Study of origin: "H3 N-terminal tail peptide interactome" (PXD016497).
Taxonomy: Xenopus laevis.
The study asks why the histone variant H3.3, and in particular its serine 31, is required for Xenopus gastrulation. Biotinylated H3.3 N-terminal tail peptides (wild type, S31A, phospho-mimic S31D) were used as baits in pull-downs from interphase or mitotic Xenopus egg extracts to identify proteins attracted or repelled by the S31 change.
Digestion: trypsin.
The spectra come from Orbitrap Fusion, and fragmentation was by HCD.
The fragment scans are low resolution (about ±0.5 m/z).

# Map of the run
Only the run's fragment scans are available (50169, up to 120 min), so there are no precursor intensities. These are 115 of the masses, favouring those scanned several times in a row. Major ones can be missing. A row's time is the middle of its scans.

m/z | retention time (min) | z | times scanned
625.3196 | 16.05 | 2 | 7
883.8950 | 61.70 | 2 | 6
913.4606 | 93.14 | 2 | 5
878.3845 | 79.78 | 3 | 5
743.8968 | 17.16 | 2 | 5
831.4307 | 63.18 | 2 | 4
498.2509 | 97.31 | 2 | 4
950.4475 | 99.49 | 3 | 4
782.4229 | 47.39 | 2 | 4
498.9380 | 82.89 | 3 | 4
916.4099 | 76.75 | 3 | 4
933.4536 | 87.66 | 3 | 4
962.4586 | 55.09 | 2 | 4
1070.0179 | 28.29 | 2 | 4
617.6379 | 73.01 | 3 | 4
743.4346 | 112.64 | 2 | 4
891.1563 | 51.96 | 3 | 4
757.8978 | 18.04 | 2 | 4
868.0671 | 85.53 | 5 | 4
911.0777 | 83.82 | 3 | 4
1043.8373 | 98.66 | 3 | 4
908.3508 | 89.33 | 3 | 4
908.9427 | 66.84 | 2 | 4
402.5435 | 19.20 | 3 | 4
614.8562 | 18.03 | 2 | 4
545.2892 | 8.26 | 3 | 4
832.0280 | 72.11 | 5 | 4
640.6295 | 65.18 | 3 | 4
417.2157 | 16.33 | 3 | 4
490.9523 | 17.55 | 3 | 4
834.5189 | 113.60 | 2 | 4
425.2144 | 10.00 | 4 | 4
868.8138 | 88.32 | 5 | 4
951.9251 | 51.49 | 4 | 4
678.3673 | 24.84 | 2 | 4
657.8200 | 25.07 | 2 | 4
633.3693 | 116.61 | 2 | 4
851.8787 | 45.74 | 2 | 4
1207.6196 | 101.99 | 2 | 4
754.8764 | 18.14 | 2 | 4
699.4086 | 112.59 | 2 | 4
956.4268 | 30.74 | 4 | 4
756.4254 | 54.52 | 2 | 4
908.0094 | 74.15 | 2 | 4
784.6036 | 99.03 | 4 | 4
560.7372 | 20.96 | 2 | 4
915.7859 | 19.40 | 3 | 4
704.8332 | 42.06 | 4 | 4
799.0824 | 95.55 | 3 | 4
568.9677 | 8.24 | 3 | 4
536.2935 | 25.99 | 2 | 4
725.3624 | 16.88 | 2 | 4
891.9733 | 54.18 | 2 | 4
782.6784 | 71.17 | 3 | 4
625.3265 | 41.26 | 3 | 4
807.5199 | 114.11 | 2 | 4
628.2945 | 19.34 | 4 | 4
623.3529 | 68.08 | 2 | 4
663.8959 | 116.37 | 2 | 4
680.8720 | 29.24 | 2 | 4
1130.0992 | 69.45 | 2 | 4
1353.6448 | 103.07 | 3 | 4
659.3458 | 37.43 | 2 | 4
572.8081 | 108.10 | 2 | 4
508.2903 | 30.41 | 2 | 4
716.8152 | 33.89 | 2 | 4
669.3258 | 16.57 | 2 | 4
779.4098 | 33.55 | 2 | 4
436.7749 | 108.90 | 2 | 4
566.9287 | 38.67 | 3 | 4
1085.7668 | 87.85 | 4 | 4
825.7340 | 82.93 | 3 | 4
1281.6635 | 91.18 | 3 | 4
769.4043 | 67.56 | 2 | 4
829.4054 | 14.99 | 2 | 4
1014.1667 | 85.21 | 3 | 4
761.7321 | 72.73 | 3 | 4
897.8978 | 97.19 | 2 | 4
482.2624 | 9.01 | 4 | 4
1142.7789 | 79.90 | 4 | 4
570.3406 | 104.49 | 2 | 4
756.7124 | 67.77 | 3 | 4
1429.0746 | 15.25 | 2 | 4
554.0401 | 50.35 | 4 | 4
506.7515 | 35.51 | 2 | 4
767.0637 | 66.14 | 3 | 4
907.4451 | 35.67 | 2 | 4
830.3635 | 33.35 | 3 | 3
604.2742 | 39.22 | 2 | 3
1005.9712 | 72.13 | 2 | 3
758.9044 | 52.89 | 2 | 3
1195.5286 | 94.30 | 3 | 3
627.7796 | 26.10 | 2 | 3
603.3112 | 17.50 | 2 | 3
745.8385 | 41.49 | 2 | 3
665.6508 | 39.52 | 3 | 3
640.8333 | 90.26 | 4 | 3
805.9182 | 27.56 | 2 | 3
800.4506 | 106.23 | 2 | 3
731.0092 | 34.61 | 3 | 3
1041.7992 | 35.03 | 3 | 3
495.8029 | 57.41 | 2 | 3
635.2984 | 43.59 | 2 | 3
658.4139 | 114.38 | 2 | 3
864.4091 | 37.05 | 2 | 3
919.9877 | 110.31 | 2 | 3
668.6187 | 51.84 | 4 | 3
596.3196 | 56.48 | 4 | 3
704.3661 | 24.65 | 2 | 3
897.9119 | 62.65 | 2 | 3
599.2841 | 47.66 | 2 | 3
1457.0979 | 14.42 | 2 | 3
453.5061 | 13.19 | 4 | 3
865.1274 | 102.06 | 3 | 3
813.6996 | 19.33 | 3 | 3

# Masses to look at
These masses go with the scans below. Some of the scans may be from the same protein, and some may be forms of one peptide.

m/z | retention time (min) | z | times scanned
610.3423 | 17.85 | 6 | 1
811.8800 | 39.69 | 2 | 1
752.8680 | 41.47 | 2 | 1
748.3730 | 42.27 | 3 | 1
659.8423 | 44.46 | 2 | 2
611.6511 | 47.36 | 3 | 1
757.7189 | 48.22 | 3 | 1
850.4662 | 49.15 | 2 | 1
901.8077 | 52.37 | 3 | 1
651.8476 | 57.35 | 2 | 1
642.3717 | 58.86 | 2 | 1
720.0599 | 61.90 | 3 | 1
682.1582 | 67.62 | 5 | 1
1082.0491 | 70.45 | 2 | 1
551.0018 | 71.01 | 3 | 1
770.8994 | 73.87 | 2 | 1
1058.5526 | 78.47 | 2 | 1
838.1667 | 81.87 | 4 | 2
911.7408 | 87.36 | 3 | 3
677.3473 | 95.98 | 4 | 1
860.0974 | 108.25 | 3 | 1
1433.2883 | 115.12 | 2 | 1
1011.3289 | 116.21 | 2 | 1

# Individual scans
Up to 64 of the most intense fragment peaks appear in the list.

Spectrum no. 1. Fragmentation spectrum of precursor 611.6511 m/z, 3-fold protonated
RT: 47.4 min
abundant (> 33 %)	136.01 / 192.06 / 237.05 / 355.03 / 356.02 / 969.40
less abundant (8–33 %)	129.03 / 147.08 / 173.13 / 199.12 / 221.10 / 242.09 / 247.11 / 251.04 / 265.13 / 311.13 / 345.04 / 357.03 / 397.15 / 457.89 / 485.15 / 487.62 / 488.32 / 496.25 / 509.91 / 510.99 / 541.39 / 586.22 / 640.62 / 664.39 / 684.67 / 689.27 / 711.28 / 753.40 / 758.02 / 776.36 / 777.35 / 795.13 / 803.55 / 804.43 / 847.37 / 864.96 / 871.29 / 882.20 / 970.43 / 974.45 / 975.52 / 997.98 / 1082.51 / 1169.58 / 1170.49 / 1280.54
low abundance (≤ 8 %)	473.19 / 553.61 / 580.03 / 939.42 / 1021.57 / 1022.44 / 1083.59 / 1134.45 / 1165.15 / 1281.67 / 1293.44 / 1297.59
ID: YTASLQSLSEQEVHLK, probability 0.99
From: Structural maintenance of chromosomes protein 4 (smc4, P50532)
Peak identities:
136.01	Y immonium
969.40	y8
237.05	a2
199.12	y3++
1169.58	y10
129.03	y1-H2O
397.15	y3
970.43	y8 iso1
242.09	y2-H2O
147.08	y1
1170.49	y10 iso1
265.13	b2
753.40	y6
485.15	y8++
247.11	b2-H2O
496.25	y4
847.37	b8-NH3
1082.51	y9
664.39	b6
1297.59	y11
1083.59	y9 iso1

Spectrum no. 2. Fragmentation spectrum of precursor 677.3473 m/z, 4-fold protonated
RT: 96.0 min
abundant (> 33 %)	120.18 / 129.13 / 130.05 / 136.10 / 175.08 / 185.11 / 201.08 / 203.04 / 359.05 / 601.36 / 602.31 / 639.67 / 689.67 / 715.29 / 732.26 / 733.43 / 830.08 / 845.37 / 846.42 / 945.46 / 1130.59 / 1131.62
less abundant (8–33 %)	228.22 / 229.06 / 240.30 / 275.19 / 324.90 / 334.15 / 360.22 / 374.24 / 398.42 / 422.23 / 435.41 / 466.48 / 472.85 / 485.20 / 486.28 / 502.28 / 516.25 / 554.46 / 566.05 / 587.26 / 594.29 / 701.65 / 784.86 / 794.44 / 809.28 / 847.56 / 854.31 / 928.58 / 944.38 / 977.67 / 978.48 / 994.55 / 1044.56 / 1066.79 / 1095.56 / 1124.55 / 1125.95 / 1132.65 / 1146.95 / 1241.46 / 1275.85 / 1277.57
ID: TTEQDLKDYFSTFGEVIMVQVKK, probability 0.99
From: TAR DNA-binding protein 43 (tardbp.S, A0A8J0TE74)
Peak identities:
845.37	y7
130.05	y1-NH3
732.26	y6
601.36	y5
175.08	a2
203.04	b2
136.10	Y immonium
1130.59	y10
129.13	y1-H2O
639.67	y11++
715.29	b12++
1131.62	y10 iso1
689.67	y12++
602.31	y5 iso1
120.18	F immonium
846.42	y7 iso1
566.05	y10++
502.28	y4
485.20	y4-NH3
472.85	y8++
1124.55	y19++
275.19	y2
854.31	b22+++
374.24	y3
466.48	b8++
1044.56	b18-H2O++
1277.57	y11
1241.46	b10
1066.79	y18++

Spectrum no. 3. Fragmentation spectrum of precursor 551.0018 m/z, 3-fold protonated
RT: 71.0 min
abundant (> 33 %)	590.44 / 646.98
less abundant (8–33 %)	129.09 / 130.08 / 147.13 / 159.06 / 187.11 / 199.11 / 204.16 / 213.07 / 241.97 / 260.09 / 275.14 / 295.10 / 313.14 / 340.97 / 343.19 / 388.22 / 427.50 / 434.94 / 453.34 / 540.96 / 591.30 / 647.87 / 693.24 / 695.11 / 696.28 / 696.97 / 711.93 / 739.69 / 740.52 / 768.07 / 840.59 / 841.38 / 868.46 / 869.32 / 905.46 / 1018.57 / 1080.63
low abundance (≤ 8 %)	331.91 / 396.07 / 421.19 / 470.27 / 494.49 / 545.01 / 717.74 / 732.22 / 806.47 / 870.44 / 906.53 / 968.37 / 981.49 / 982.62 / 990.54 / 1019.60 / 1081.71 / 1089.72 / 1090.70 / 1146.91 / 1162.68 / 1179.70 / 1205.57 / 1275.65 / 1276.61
ID: GDSVIVVLRNPLLAGK, probability 0.99
From: Small nuclear ribonucleoprotein Sm D2 (XELAEV_18039054mg, A0A974C6S9)
Peak identities:
646.98	y12++
590.44	y11++
129.09	y1-H2O
204.16	y2
540.96	y10++
187.11	y2-NH3
275.14	y3
147.13	y1
260.09	b3
388.22	y4
696.28	y13++
1080.63	y10
868.46	y8
434.94	y8++
545.01	prec-H2O+++
1179.70	y11
470.27	b9++
1081.71	y10 iso1
981.49	y9
1162.68	y11-NH3

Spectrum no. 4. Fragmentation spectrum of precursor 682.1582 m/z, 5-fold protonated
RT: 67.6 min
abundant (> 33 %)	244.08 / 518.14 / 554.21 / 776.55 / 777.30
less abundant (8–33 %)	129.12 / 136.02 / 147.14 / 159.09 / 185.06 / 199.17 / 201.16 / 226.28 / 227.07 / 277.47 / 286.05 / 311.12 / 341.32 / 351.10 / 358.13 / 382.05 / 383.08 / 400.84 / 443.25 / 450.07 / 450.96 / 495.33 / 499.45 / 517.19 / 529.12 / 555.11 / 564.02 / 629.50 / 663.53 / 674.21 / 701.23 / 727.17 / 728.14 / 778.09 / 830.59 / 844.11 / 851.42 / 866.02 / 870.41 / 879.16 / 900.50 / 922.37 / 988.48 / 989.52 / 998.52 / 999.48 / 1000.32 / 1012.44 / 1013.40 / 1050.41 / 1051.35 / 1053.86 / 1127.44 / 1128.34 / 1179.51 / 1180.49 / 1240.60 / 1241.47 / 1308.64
ID: IMHFPTWVDLKGEDSVPETVHHVVVPVNPK, probability 0.99
From: ATP-dependent RNA helicase DDX1 (ddx1, A2VD92)
Peak identities:
776.55	y14++
554.21	y5
244.08	y2
129.12	y1-H2O
382.05	b3
529.12	b4
988.48	y9
358.13	y3
159.09	W immonium
663.53	y12++
1127.44	b9
555.11	y5 iso1
879.16	b15++
989.52	y9 iso1
147.14	y1
727.17	b6
851.42	y8
1012.44	b8
1128.34	b9 iso1
1240.60	b10
1308.64	y12-NH3

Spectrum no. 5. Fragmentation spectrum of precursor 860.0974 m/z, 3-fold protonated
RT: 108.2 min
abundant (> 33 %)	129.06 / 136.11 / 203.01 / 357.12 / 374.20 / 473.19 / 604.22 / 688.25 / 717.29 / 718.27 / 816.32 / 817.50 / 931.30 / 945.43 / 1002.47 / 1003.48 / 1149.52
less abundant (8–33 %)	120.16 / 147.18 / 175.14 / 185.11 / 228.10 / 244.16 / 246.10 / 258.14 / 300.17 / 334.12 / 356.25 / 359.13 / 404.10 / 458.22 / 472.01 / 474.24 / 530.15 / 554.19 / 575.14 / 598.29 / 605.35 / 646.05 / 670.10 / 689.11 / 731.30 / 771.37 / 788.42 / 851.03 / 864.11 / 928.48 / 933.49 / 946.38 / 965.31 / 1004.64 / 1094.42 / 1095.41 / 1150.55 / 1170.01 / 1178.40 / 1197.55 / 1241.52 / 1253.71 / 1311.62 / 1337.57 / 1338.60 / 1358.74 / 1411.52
Relative to scan 2, the neutral mass is about 128.09 Da lighter. Shared peaks include scan 2's b2 and b10. Moved by the same mass: scan 2's y3 to 246.10 (y2 here), y4 to 374.20 (y3 here), y5 to 473.19 (y4 here), y6 to 604.22 (y5 here), y7 to 717.29 (y6 here).
ID: TTEQDLKDYFSTFGEVIMVQVK, probability 0.99
From: TAR DNA-binding protein 43 (tardbp.S, A0A8J0TE74)
Peak identities:
717.29	y6
1002.47	y9
1003.48	y9 iso1
473.19	y4
604.22	y5
816.32	b7 or y7
136.11	Y immonium
718.27	y6 iso1
357.12	y3-NH3
374.20	y3
203.01	b2
945.43	y8
931.30	b8 or b16++
688.25	b6
129.06	y1-H2O
1149.52	y10
605.35	y5 iso1
228.10	y2-H2O
1094.42	b9
1150.55	y10 iso1
359.13	y6++
946.38	y8 iso1
928.48	y8-NH3
1241.52	b10
670.10	b6-H2O
246.10	y2
1411.52	b12-H2O
689.11	b6 iso1
474.24	y4 iso1
575.14	b5
1337.57	y12

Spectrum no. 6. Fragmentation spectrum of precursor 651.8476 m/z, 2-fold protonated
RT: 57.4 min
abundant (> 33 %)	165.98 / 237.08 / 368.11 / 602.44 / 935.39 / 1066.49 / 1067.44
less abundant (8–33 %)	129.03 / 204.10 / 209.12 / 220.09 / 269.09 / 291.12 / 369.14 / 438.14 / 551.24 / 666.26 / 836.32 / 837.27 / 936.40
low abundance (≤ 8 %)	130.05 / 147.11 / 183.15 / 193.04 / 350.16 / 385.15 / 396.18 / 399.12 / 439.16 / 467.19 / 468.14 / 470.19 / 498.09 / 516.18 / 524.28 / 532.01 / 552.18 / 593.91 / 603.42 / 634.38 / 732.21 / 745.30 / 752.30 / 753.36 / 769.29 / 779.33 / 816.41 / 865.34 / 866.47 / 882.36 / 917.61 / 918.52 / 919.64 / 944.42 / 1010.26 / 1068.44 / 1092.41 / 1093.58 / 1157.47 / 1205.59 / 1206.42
ID: VHMVGIDIFSGK, probability 0.99
From: Eukaryotic translation initiation factor 5A-1 (eif5a.L, Q7ZXG3)
Peak identities:
237.08	b2
368.11	b3
1066.49	y10
1067.44	y10 iso1
602.44	y11++
935.39	y9
836.32	y8
936.40	y9 iso1
291.12	y3
438.14	y4
209.12	a2
837.27	y8 iso1
551.24	y5
204.10	y2
129.03	y1-H2O
666.26	y6
369.14	b3 iso1
350.16	b3-H2O
147.11	y1
467.19	b4
752.30	b7
552.18	y5 iso1
865.34	b8
779.33	y7
753.36	b7 iso1
524.28	b5
866.47	b8 iso1
468.14	b4 iso1
918.52	y9-NH3

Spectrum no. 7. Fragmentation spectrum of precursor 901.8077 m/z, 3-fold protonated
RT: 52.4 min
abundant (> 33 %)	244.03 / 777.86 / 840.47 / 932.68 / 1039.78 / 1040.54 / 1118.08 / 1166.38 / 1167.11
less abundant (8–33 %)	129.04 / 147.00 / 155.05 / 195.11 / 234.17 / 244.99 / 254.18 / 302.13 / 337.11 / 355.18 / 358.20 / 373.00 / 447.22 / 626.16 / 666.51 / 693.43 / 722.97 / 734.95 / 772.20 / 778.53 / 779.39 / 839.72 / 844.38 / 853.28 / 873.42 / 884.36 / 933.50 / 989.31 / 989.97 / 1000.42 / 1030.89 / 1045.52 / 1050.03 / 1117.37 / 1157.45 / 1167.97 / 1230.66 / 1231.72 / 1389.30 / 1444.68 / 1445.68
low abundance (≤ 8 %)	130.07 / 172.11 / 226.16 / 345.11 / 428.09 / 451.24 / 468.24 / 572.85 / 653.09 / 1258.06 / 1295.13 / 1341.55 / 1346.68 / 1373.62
ID: AGDEPGVTLGQPHLSRQDLATLNVSK, probability 0.99
From: protein-synthesizing GTPase (eif2s3.S, Q7ZY57)
Peak identities:
1039.78	y19++
1166.38	y22++
777.86	y22+++
932.68	y17++
244.03	b3
1118.08	y21++
129.04	b2
1230.66	y23++
989.31	y18++
666.51	y12++
234.17	y2
853.28	b25+++ or y24-H2O+++
355.18	b4-H2O
1444.68	y13
626.16	b7
373.00	b4
693.43	y19+++
722.97	y13++
447.22	y4
147.00	y1
1445.68	y13 iso1
345.11	a4
226.16	b3-H2O

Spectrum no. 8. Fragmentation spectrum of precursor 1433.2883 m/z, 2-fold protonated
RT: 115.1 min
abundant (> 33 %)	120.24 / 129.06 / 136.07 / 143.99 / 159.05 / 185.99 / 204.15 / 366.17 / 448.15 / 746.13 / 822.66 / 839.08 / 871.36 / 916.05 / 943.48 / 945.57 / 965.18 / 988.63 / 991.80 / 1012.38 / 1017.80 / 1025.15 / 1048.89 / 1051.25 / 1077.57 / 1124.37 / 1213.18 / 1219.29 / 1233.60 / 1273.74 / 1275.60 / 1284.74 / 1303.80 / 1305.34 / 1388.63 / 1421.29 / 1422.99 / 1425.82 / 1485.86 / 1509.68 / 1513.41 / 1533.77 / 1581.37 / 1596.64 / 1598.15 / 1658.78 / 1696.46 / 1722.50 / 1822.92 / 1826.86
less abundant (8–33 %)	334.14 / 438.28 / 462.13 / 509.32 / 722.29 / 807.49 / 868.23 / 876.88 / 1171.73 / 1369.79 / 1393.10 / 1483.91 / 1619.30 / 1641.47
ID: unknown

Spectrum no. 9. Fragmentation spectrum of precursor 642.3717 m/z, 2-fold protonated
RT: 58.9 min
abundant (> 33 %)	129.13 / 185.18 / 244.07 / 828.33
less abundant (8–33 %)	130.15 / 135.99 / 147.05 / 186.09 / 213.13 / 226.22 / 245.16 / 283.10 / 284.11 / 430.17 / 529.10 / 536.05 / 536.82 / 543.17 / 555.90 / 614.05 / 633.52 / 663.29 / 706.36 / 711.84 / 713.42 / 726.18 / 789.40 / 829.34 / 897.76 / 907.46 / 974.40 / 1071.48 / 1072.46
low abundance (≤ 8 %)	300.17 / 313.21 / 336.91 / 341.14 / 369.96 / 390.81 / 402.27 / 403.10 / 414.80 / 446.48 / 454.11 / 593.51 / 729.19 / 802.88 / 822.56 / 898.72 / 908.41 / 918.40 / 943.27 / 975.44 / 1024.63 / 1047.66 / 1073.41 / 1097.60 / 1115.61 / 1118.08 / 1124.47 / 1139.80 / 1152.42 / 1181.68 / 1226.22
ID: IVPGQFIAVDPK, probability 0.98
From: Splicing factor 3B subunit 3 (sf3b3.L, A0A1L8GLL3)
Peak identities:
244.07	y2
129.13	y1-H2O
185.18	a2
147.05	y1
1071.48	y10
789.40	y7
907.46	b9-H2O
974.40	y9
213.13	b2
529.10	y5
633.52	prec-H2O++
975.44	y9 iso1
341.14	y3-H2O

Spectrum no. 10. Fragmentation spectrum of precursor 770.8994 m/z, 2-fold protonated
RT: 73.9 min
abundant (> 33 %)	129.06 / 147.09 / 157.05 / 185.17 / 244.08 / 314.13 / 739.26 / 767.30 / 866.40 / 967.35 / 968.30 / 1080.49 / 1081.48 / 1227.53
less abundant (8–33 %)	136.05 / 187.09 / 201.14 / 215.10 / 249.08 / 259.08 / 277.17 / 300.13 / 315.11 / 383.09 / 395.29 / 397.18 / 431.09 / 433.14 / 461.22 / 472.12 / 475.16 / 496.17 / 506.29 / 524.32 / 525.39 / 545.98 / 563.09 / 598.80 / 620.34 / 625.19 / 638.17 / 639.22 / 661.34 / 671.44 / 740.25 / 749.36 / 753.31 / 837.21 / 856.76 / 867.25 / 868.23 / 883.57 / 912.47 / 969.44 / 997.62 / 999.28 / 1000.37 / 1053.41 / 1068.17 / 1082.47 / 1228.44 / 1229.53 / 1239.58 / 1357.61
ID: AIEFLTVENETFK, probability 0.99
From: Structural maintenance of chromosomes protein 4 (smc4, P50532)
Peak identities:
157.05	a2
185.17	b2
967.35	y8
314.13	b3
129.06	y1-H2O
767.30	y6
866.40	y7
147.09	y1
1080.49	y9
1227.53	y10
638.17	y5
461.22	b4
1228.44	y10 iso1
277.17	y2-NH3
867.25	y7 iso1
524.32	y4
1000.37	b9-NH3
433.14	a4
395.29	y3
639.22	y5 iso1
620.34	y5-H2O
506.29	y4-H2O

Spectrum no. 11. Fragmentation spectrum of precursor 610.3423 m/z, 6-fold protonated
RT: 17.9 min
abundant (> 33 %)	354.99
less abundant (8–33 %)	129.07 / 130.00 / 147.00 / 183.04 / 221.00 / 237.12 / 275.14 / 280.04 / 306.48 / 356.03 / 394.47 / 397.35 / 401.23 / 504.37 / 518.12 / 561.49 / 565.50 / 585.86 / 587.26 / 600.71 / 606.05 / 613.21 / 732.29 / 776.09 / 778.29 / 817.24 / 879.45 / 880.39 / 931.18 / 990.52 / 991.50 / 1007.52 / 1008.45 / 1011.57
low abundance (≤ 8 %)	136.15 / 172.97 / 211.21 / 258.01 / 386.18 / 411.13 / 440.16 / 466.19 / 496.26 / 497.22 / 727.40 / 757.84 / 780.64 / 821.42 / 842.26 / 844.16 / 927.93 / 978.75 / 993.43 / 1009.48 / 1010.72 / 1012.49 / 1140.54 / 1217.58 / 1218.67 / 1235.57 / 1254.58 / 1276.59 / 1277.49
ID: HIPNFIVGIQTLGQRIILSDVQESFVWVRYK picked at isotope +1, probability 0.70
From: a variant or close relative of Splicing factor 3B subunit 3 (sf3b3.L, A0A1L8GLL3), if the peptide is right
Peak identities:
129.07	y1-H2O
1007.52	b18++
147.00	y1
565.50	y4
821.42	b7
496.26	b9++
466.19	y3
136.15	Y immonium
1218.67	y20++

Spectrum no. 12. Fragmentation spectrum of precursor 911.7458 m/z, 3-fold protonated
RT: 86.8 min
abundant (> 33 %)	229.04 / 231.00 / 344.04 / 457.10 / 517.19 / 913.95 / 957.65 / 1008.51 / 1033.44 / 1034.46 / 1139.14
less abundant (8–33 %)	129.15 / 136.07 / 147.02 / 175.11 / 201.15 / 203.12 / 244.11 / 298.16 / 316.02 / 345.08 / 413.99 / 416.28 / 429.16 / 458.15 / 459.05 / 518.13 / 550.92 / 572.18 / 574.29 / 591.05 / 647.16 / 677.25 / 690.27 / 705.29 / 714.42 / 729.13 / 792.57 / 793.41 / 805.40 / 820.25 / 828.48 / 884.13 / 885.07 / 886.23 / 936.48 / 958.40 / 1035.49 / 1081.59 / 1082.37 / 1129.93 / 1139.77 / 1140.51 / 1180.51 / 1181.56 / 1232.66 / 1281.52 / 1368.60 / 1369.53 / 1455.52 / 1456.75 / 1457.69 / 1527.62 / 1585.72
ID: [Acetyl]-ADDIDFTSGDAGASSTFPMQCSALRK, probability 0.99
From: Eukaryotic translation initiation factor 5A-1 (eif5a.L, Q7ZXG3)
Peak identities:
344.04	b3
1033.44	y9
1139.14	y22++
457.10	b4
517.19	y9++
913.95	y18++
229.04	b2
957.65	y19++
429.16	a4
1081.59	y21++
316.02	a3
1455.52	y13
572.18	b5
1180.51	y10
1129.93	y22-H2O++
1368.60	y12
1369.53	y12 iso1
1281.52	y11
936.48	y8
677.25	y6
805.40	y7
574.29	y5
820.25	b7
792.57	y15++
458.15	b4 iso1
416.28	y3
147.02	y1
244.11	y4++

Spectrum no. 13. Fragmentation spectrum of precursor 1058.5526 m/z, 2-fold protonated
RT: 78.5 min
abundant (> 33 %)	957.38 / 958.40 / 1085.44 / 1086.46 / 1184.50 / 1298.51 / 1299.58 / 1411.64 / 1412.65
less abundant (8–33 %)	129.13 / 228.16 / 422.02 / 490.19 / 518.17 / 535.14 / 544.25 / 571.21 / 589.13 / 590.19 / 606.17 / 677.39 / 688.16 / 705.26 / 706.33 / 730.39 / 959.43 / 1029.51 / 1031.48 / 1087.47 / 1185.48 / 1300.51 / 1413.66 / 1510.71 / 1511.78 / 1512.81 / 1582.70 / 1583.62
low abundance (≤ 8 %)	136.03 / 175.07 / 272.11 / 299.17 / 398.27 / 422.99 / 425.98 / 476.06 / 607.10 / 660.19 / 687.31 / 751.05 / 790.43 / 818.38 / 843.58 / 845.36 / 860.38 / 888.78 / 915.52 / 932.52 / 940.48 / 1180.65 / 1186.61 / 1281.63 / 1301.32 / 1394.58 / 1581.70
ID: SGYNLAVLNVGAPAAGMNAAVR, probability 0.90
From: ATP-dependent 6-phosphofructokinase (pfkm.S, Q6DD69)
Peak identities:
1085.44	y12
957.38	y10
1086.46	y12 iso1
1299.58	a14
1411.64	y15
1412.65	y15 iso1
1298.51	y14
1184.50	y13
958.40	y10 iso1
589.13	b6-NH3
606.17	b6
1185.48	y13 iso1
1510.71	y16
1031.48	b10
535.14	b5
705.26	b7
688.16	b7-NH3
422.02	b4
590.19	b6-NH3 iso1
518.17	b5-NH3
677.39	a7
607.10	b6 iso1
687.31	b7-H2O
940.48	y10-NH3
136.03	Y immonium
915.52	b9-NH3
1581.70	y17
398.27	y4-H2O
932.52	b9
1394.58	y15-NH3
1281.63	y14-NH3
818.38	b8
175.07	y1
860.38	y9
790.43	a8

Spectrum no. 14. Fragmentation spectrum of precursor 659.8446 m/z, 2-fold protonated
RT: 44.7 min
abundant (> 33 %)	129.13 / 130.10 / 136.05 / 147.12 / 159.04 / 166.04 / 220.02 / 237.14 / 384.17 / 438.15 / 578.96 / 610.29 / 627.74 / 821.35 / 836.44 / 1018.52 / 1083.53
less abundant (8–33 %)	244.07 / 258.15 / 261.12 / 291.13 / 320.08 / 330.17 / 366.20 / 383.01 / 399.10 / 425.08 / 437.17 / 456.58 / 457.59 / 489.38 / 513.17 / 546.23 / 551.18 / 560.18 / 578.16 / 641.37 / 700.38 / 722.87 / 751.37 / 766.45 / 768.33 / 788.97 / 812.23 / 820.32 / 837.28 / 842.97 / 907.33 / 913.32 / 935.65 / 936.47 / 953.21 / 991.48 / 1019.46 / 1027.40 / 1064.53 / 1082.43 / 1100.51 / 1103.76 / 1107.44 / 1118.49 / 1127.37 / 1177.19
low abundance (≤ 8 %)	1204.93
Relative to scan 6, the neutral mass is about 15.99 Da heavier. Recurring here: that scan's b2, y1, y3, y4, y5, y8 and y9. Moved by the same mass, divided by the ion's charge: that scan's b3 to 384.17, b7 to 768.33, y10 to 1082.43, y11++ to 610.29.
ID: VHM[Oxidation]VGIDIFSGK, probability 0.99
From: Eukaryotic translation initiation factor 5A-1 (eif5a.L, Q7ZXG3)
Peak identities:
237.14	b2
129.13	y1-H2O
610.29	y11++
147.12	y1
836.44	y8
384.17	b3
438.15	y4
1082.43	y10
935.65	y9
551.18	y5
291.13	y3
936.47	y9 iso1
768.33	b7
837.28	y8 iso1
366.20	b3-H2O
1064.53	y10-H2O

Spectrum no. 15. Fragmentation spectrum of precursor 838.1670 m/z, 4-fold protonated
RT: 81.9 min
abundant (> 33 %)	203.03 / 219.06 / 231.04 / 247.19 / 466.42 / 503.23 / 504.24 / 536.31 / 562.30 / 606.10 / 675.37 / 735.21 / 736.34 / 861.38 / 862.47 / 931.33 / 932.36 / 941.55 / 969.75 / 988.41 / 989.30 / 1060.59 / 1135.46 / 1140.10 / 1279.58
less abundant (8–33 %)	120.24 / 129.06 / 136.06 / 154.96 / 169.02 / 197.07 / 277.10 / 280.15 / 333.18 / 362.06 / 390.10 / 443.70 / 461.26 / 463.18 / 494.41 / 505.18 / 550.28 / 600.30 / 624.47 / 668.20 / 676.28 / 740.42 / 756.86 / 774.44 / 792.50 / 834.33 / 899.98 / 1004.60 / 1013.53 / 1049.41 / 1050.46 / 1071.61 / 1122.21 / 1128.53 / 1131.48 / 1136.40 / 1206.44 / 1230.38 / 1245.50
ID: TEMTPEELQKREEEEFNTGPLSVLTQSVK, probability 0.99
From: Small nuclear ribonucleoprotein Sm D2 (XELAEV_18039054mg, A0A974C6S9)
Peak identities:
675.37	y6
1140.10	b19++
861.38	y8
931.33	b8
231.04	b2
932.36	b8 iso1
562.30	y5
862.47	y8 iso1
203.03	a2
536.31	y10++
774.44	y7
129.06	y1-H2O
333.18	y3
1128.53	y11
1071.61	y10
1245.50	b21++
463.18	b4
461.26	y4
676.28	y6 iso1
362.06	b3

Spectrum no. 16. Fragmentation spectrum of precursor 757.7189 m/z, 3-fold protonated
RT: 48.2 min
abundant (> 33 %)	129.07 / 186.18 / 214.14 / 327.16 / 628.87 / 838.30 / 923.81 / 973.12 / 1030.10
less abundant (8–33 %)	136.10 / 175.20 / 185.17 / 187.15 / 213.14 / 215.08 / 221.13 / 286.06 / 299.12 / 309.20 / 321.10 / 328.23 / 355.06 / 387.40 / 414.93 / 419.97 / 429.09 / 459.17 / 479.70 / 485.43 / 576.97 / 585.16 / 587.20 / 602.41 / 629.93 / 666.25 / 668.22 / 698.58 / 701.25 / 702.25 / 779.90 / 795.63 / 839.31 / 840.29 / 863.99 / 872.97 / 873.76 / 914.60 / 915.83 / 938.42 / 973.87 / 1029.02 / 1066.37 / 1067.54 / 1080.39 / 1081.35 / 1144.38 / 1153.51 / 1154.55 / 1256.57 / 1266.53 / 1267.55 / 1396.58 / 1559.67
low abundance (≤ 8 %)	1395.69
ID: NVLVTGEYELSEVHNQGQVR, probability 0.99
From: a variant or close relative of MGC85513 protein (tmed10.L, Q9PT59)
Peak identities:
186.18	a2
214.14	b2
973.12	y17++
923.81	y16++
327.16	b3
838.30	y7
1153.51	y10
779.90	y13++
701.25	y6
1154.55	y10 iso1
914.60	y16-H2O++
1266.53	y11
872.97	y15++
136.10	Y immonium
1066.37	y9
698.58	y12++
702.25	y6 iso1
1067.54	y9 iso1
863.99	y15-H2O++
299.12	a3
668.22	b12++
587.20	y5
459.17	y4
309.20	b3-H2O
1395.69	y12

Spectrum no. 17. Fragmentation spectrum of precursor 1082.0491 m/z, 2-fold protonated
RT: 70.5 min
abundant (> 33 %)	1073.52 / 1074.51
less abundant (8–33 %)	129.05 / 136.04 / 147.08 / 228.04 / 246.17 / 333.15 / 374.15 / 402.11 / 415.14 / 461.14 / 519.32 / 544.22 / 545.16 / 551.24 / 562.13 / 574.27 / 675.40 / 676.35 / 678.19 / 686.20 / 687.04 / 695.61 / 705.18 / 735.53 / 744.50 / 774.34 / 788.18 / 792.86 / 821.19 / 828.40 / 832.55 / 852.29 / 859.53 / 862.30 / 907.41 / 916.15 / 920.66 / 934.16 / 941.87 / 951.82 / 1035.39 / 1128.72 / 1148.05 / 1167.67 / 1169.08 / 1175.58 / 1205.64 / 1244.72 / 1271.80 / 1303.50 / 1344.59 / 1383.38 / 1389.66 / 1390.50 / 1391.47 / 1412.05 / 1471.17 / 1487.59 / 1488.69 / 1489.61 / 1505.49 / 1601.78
Relative to scan 15, this peptide measures about 1186.56 Da lighter. Shared peaks include scan 15's y3, y4, y6, y7 and y11.
ID: REEEEFNTGPLSVLTQSVK, probability 0.99
From: Small nuclear ribonucleoprotein Sm D2 (XELAEV_18039054mg, A0A974C6S9)
Peak identities:
1073.52	prec-H2O++
129.05	a1 or y1-H2O
1488.69	b13
1389.66	b12
147.08	y1
333.15	y3
1035.39	b8
1390.50	b12 iso1
1601.78	b14
675.40	y6
1489.61	b13 iso1
544.22	b4
1128.72	y11
461.14	y4
246.17	y2
774.34	y7
415.14	b3

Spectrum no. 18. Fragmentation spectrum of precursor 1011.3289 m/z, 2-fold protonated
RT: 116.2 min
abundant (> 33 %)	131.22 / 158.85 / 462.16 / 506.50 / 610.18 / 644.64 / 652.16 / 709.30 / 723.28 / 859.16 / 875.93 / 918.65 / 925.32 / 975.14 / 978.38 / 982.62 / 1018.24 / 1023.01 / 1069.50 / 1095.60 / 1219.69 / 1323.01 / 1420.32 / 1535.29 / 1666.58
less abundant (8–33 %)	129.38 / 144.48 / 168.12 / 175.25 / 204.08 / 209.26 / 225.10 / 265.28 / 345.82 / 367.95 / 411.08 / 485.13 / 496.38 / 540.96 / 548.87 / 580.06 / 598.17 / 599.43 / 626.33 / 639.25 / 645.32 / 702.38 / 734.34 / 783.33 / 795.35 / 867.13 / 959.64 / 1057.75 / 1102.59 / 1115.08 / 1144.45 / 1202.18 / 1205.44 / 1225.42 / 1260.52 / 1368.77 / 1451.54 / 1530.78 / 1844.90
ID: no confident match

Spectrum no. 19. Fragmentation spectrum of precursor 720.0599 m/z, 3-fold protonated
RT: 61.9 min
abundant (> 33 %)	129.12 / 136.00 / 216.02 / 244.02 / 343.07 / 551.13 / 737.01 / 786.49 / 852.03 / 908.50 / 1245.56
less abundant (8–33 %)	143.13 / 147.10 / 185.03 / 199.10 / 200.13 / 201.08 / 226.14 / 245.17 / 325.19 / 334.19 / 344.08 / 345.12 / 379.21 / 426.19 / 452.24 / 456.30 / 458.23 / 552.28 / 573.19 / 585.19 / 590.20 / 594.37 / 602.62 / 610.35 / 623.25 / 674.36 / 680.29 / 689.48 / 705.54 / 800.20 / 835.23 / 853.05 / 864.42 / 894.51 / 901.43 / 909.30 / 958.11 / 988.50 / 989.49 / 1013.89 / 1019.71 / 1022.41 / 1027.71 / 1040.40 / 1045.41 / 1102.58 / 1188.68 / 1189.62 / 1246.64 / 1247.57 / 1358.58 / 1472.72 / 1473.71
ID: NEVLMVNIGSLSTGGRVNAVK, probability 0.99
From: protein-synthesizing GTPase (eif2s3.S, Q7ZY57)
Peak identities:
244.02	b2
1245.56	y13
343.07	b3
786.49	y16++
908.50	y18++
551.13	y11++
852.03	y17++
737.01	y15++ or b15++
129.12	y1-H2O
216.02	a2
623.25	y13++
147.10	y1
1246.64	y13 iso1
958.11	y19++
988.50	y10
901.43	y9
1040.40	b10-NH3
680.29	y14++ or b13++
800.20	b7
989.49	y10 iso1
864.42	b17++
1472.72	y15 or b15
1358.58	b13
1188.68	y12
456.30	b4
1022.41	y20++

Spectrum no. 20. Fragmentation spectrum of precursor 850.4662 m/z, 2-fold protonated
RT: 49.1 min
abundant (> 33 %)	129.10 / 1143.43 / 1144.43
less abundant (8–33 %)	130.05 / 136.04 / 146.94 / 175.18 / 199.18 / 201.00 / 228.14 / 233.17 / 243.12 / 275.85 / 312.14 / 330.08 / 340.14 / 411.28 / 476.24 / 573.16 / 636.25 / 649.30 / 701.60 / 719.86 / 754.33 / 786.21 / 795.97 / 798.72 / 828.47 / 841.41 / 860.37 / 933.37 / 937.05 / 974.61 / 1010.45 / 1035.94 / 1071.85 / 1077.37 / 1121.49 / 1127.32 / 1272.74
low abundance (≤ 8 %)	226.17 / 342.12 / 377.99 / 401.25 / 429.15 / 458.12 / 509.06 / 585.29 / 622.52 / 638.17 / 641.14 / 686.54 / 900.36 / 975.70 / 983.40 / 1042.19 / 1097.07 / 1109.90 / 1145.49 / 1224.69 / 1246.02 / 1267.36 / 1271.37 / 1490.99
ID: IESVKPADLGVDITSR, probability 0.99
From: Electron transfer flavoprotein subunit beta (XELAEV_18036318mg, A0A974HDC5)
Peak identities:
1143.43	y11
1144.43	y11 iso1
330.08	b3
841.41	prec-H2O++
411.28	b4-H2O
312.14	b3-H2O
175.18	y1
860.37	y8
636.25	b6-H2O
1010.45	b10
243.12	b2
476.24	y4
573.16	y5-H2O
719.86	b14++
429.15	b4
458.12	y4-H2O
1224.69	b12
401.25	a4

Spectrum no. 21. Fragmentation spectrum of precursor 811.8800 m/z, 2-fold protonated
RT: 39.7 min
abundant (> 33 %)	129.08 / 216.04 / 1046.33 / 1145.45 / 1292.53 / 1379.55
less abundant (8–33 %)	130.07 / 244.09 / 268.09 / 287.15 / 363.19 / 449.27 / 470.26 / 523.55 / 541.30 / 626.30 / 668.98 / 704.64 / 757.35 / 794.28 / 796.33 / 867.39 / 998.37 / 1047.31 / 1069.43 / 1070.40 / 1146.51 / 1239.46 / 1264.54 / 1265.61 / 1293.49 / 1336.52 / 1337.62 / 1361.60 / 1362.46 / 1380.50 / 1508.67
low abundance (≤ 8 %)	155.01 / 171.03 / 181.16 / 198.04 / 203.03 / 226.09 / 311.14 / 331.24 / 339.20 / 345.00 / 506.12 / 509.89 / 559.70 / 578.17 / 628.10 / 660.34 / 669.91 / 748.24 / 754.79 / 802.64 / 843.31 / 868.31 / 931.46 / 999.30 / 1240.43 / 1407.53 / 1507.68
ID: SQAPGLAMASMESGGTK, probability 0.99
From: Pleiotropic regulator 1 (plrg1.S, A0A1L8HLS8)
Peak identities:
129.08	y1-H2O
216.04	b2
668.98	y14++
1069.43	y11
796.33	y8
1336.52	y14
1337.62	y14 iso1
998.37	y10
867.39	y9
704.64	y15++
1070.40	y11 iso1
1239.46	y13
287.15	b3
449.27	y5
999.30	y10 iso1
198.04	b2-H2O
868.31	y9 iso1
1407.53	y15
578.17	y6
1240.43	y13 iso1

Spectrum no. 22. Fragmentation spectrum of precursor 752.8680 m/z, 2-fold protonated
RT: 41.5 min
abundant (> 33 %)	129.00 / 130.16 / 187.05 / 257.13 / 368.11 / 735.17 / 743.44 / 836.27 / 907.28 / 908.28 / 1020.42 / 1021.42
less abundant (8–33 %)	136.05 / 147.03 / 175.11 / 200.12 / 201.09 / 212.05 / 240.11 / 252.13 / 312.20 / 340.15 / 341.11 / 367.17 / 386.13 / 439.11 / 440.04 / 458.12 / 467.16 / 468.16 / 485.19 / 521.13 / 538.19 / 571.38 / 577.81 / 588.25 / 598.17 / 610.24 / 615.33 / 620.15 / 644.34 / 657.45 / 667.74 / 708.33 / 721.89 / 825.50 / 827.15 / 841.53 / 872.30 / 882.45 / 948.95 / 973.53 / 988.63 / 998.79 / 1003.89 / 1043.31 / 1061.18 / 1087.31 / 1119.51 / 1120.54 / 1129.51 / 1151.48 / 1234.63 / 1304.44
ID: EGAQVIATDVNEMK, probability 0.99
From: Dehydrogenase/reductase SDR family member 6 (bdh2, Q3KPT7)
Peak identities:
1020.42	y9
907.28	y8
129.00	y1-H2O
368.11	b4-H2O
908.28	y8 iso1
1021.42	y9 iso1
743.44	prec-H2O++
836.27	y7
187.05	b2
735.17	y6
521.13	y4
147.03	y1
1119.51	y10
240.11	b3-H2O
467.16	b5-H2O
386.13	b4
620.15	y5
485.19	b5
598.17	b6
1120.54	y10 iso1

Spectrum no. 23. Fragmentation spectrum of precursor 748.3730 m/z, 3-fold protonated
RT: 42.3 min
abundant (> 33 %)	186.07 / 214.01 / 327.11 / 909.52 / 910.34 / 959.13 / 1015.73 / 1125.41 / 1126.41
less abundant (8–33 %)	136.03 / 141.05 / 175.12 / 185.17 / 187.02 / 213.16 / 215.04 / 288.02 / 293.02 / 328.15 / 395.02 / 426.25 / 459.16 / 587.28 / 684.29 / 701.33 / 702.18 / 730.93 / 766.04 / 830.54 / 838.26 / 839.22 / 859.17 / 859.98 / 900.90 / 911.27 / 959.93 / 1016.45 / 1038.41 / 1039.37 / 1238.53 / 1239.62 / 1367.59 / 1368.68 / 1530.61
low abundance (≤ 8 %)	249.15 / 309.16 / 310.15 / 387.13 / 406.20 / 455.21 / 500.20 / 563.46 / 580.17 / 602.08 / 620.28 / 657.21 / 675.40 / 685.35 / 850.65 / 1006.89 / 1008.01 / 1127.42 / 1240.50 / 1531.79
ID: NVLVTGEYELSEAHNQGQVR, probability 0.99
From: MGC85513 protein (tmed10.L, Q9PT59)
Peak identities:
186.07	a2
909.52	y16++ or y8
214.01	b2
327.11	b3
959.13	y17++
1125.41	y10
1015.73	y18++
859.17	y15++
766.04	y13++
838.26	y7
701.33	y6
1238.53	y11
136.03	Y immonium
900.90	y16-NH3++ or y16-H2O++
839.22	y7 iso1
1038.41	y9
684.29	y12++ or y6-NH3
175.12	y1
1367.59	y12
459.16	y4
1239.62	y11 iso1
587.28	y5
1368.68	y12 iso1
426.25	b4
1530.61	y13
830.54	y14++
702.18	y6 iso1
563.46	y10++
310.15	b3-NH3
1531.79	y13 iso1
620.28	y11++
309.16	b3-H2O
675.40	y12-H2O++
455.21	y8++

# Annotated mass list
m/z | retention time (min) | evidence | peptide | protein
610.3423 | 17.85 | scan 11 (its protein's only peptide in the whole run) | HIPNFIVGIQTLGQRIILSDVQESFVWVRYK picked at isotope +1 (uncertain) | a variant or close relative of sf3b3.L, if the peptide is right (rests on one peptide)
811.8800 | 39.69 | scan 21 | SQAPGLAMASMESGGTK | plrg1.S
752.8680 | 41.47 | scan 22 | EGAQVIATDVNEMK | bdh2
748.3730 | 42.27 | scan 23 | NVLVTGEYELSEAHNQGQVR | tmed10.L
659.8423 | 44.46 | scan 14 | VHM[Oxidation]VGIDIFSGK | eif5a.L
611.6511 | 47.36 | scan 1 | YTASLQSLSEQEVHLK | smc4
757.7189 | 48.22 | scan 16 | NVLVTGEYELSEVHNQGQVR | a variant or close relative of tmed10.L
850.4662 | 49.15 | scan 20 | IESVKPADLGVDITSR | Electron transfer flavoprotein subunit beta (A0A974HDC5)
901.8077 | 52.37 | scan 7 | AGDEPGVTLGQPHLSRQDLATLNVSK | eif2s3.S
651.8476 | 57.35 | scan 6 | VHMVGIDIFSGK | eif5a.L
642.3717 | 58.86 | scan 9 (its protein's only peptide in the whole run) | IVPGQFIAVDPK | sf3b3.L (rests on one peptide)
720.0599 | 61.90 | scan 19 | NEVLMVNIGSLSTGGRVNAVK | eif2s3.S
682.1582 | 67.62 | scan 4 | IMHFPTWVDLKGEDSVPETVHHVVVPVNPK | ddx1
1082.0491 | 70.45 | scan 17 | REEEEFNTGPLSVLTQSVK | Small nuclear ribonucleoprotein Sm D2 (A0A974C6S9)
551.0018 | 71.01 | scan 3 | GDSVIVVLRNPLLAGK | Small nuclear ribonucleoprotein Sm D2 (A0A974C6S9)
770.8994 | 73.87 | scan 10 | AIEFLTVENETFK | smc4
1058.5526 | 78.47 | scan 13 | SGYNLAVLNVGAPAAGMNAAVR | pfkm.S
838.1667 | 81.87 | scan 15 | TEMTPEELQKREEEEFNTGPLSVLTQSVK | Small nuclear ribonucleoprotein Sm D2 (A0A974C6S9)
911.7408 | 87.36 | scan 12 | [Acetyl]-ADDIDFTSGDAGASSTFPMQCSALRK | eif5a.L
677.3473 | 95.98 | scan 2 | TTEQDLKDYFSTFGEVIMVQVKK | tardbp.S
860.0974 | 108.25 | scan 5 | TTEQDLKDYFSTFGEVIMVQVK | tardbp.S
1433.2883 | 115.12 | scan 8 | not assigned | -
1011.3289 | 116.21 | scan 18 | not assigned | -

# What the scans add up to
- Scans 1 and 10: 2 peptides of Structural maintenance of chromosomes protein 4 (smc4, P50532). These scans cover residues 299-311 and 815-830 of its 1290 residues.
- Scans 2 and 5: 2 peptides of TAR DNA-binding protein 43 (tardbp.S, A0A8J0TE74). These scans cover residues 120-142 of its 413 residues.
- Scans 3, 15 and 17: 3 peptides of Small nuclear ribonucleoprotein Sm D2 (XELAEV_18039054mg, A0A974C6S9). These scans cover residues 83-111 and 177-192 of its 192 residues.
- Scans 6, 12 and 14: 2 peptides of Eukaryotic translation initiation factor 5A-1 (eif5a.L, Q7ZXG3). These scans cover residues 2-27 and 56-67 of its 154 residues.
- Scans 7 and 19: 2 peptides of protein-synthesizing GTPase (eif2s3.S, Q7ZY57). These scans cover residues 2-27 and 401-421 of its 472 residues.
- Scans 16 and 23: 2 peptides of MGC85513 protein (tmed10.L, Q9PT59) or of its close relatives.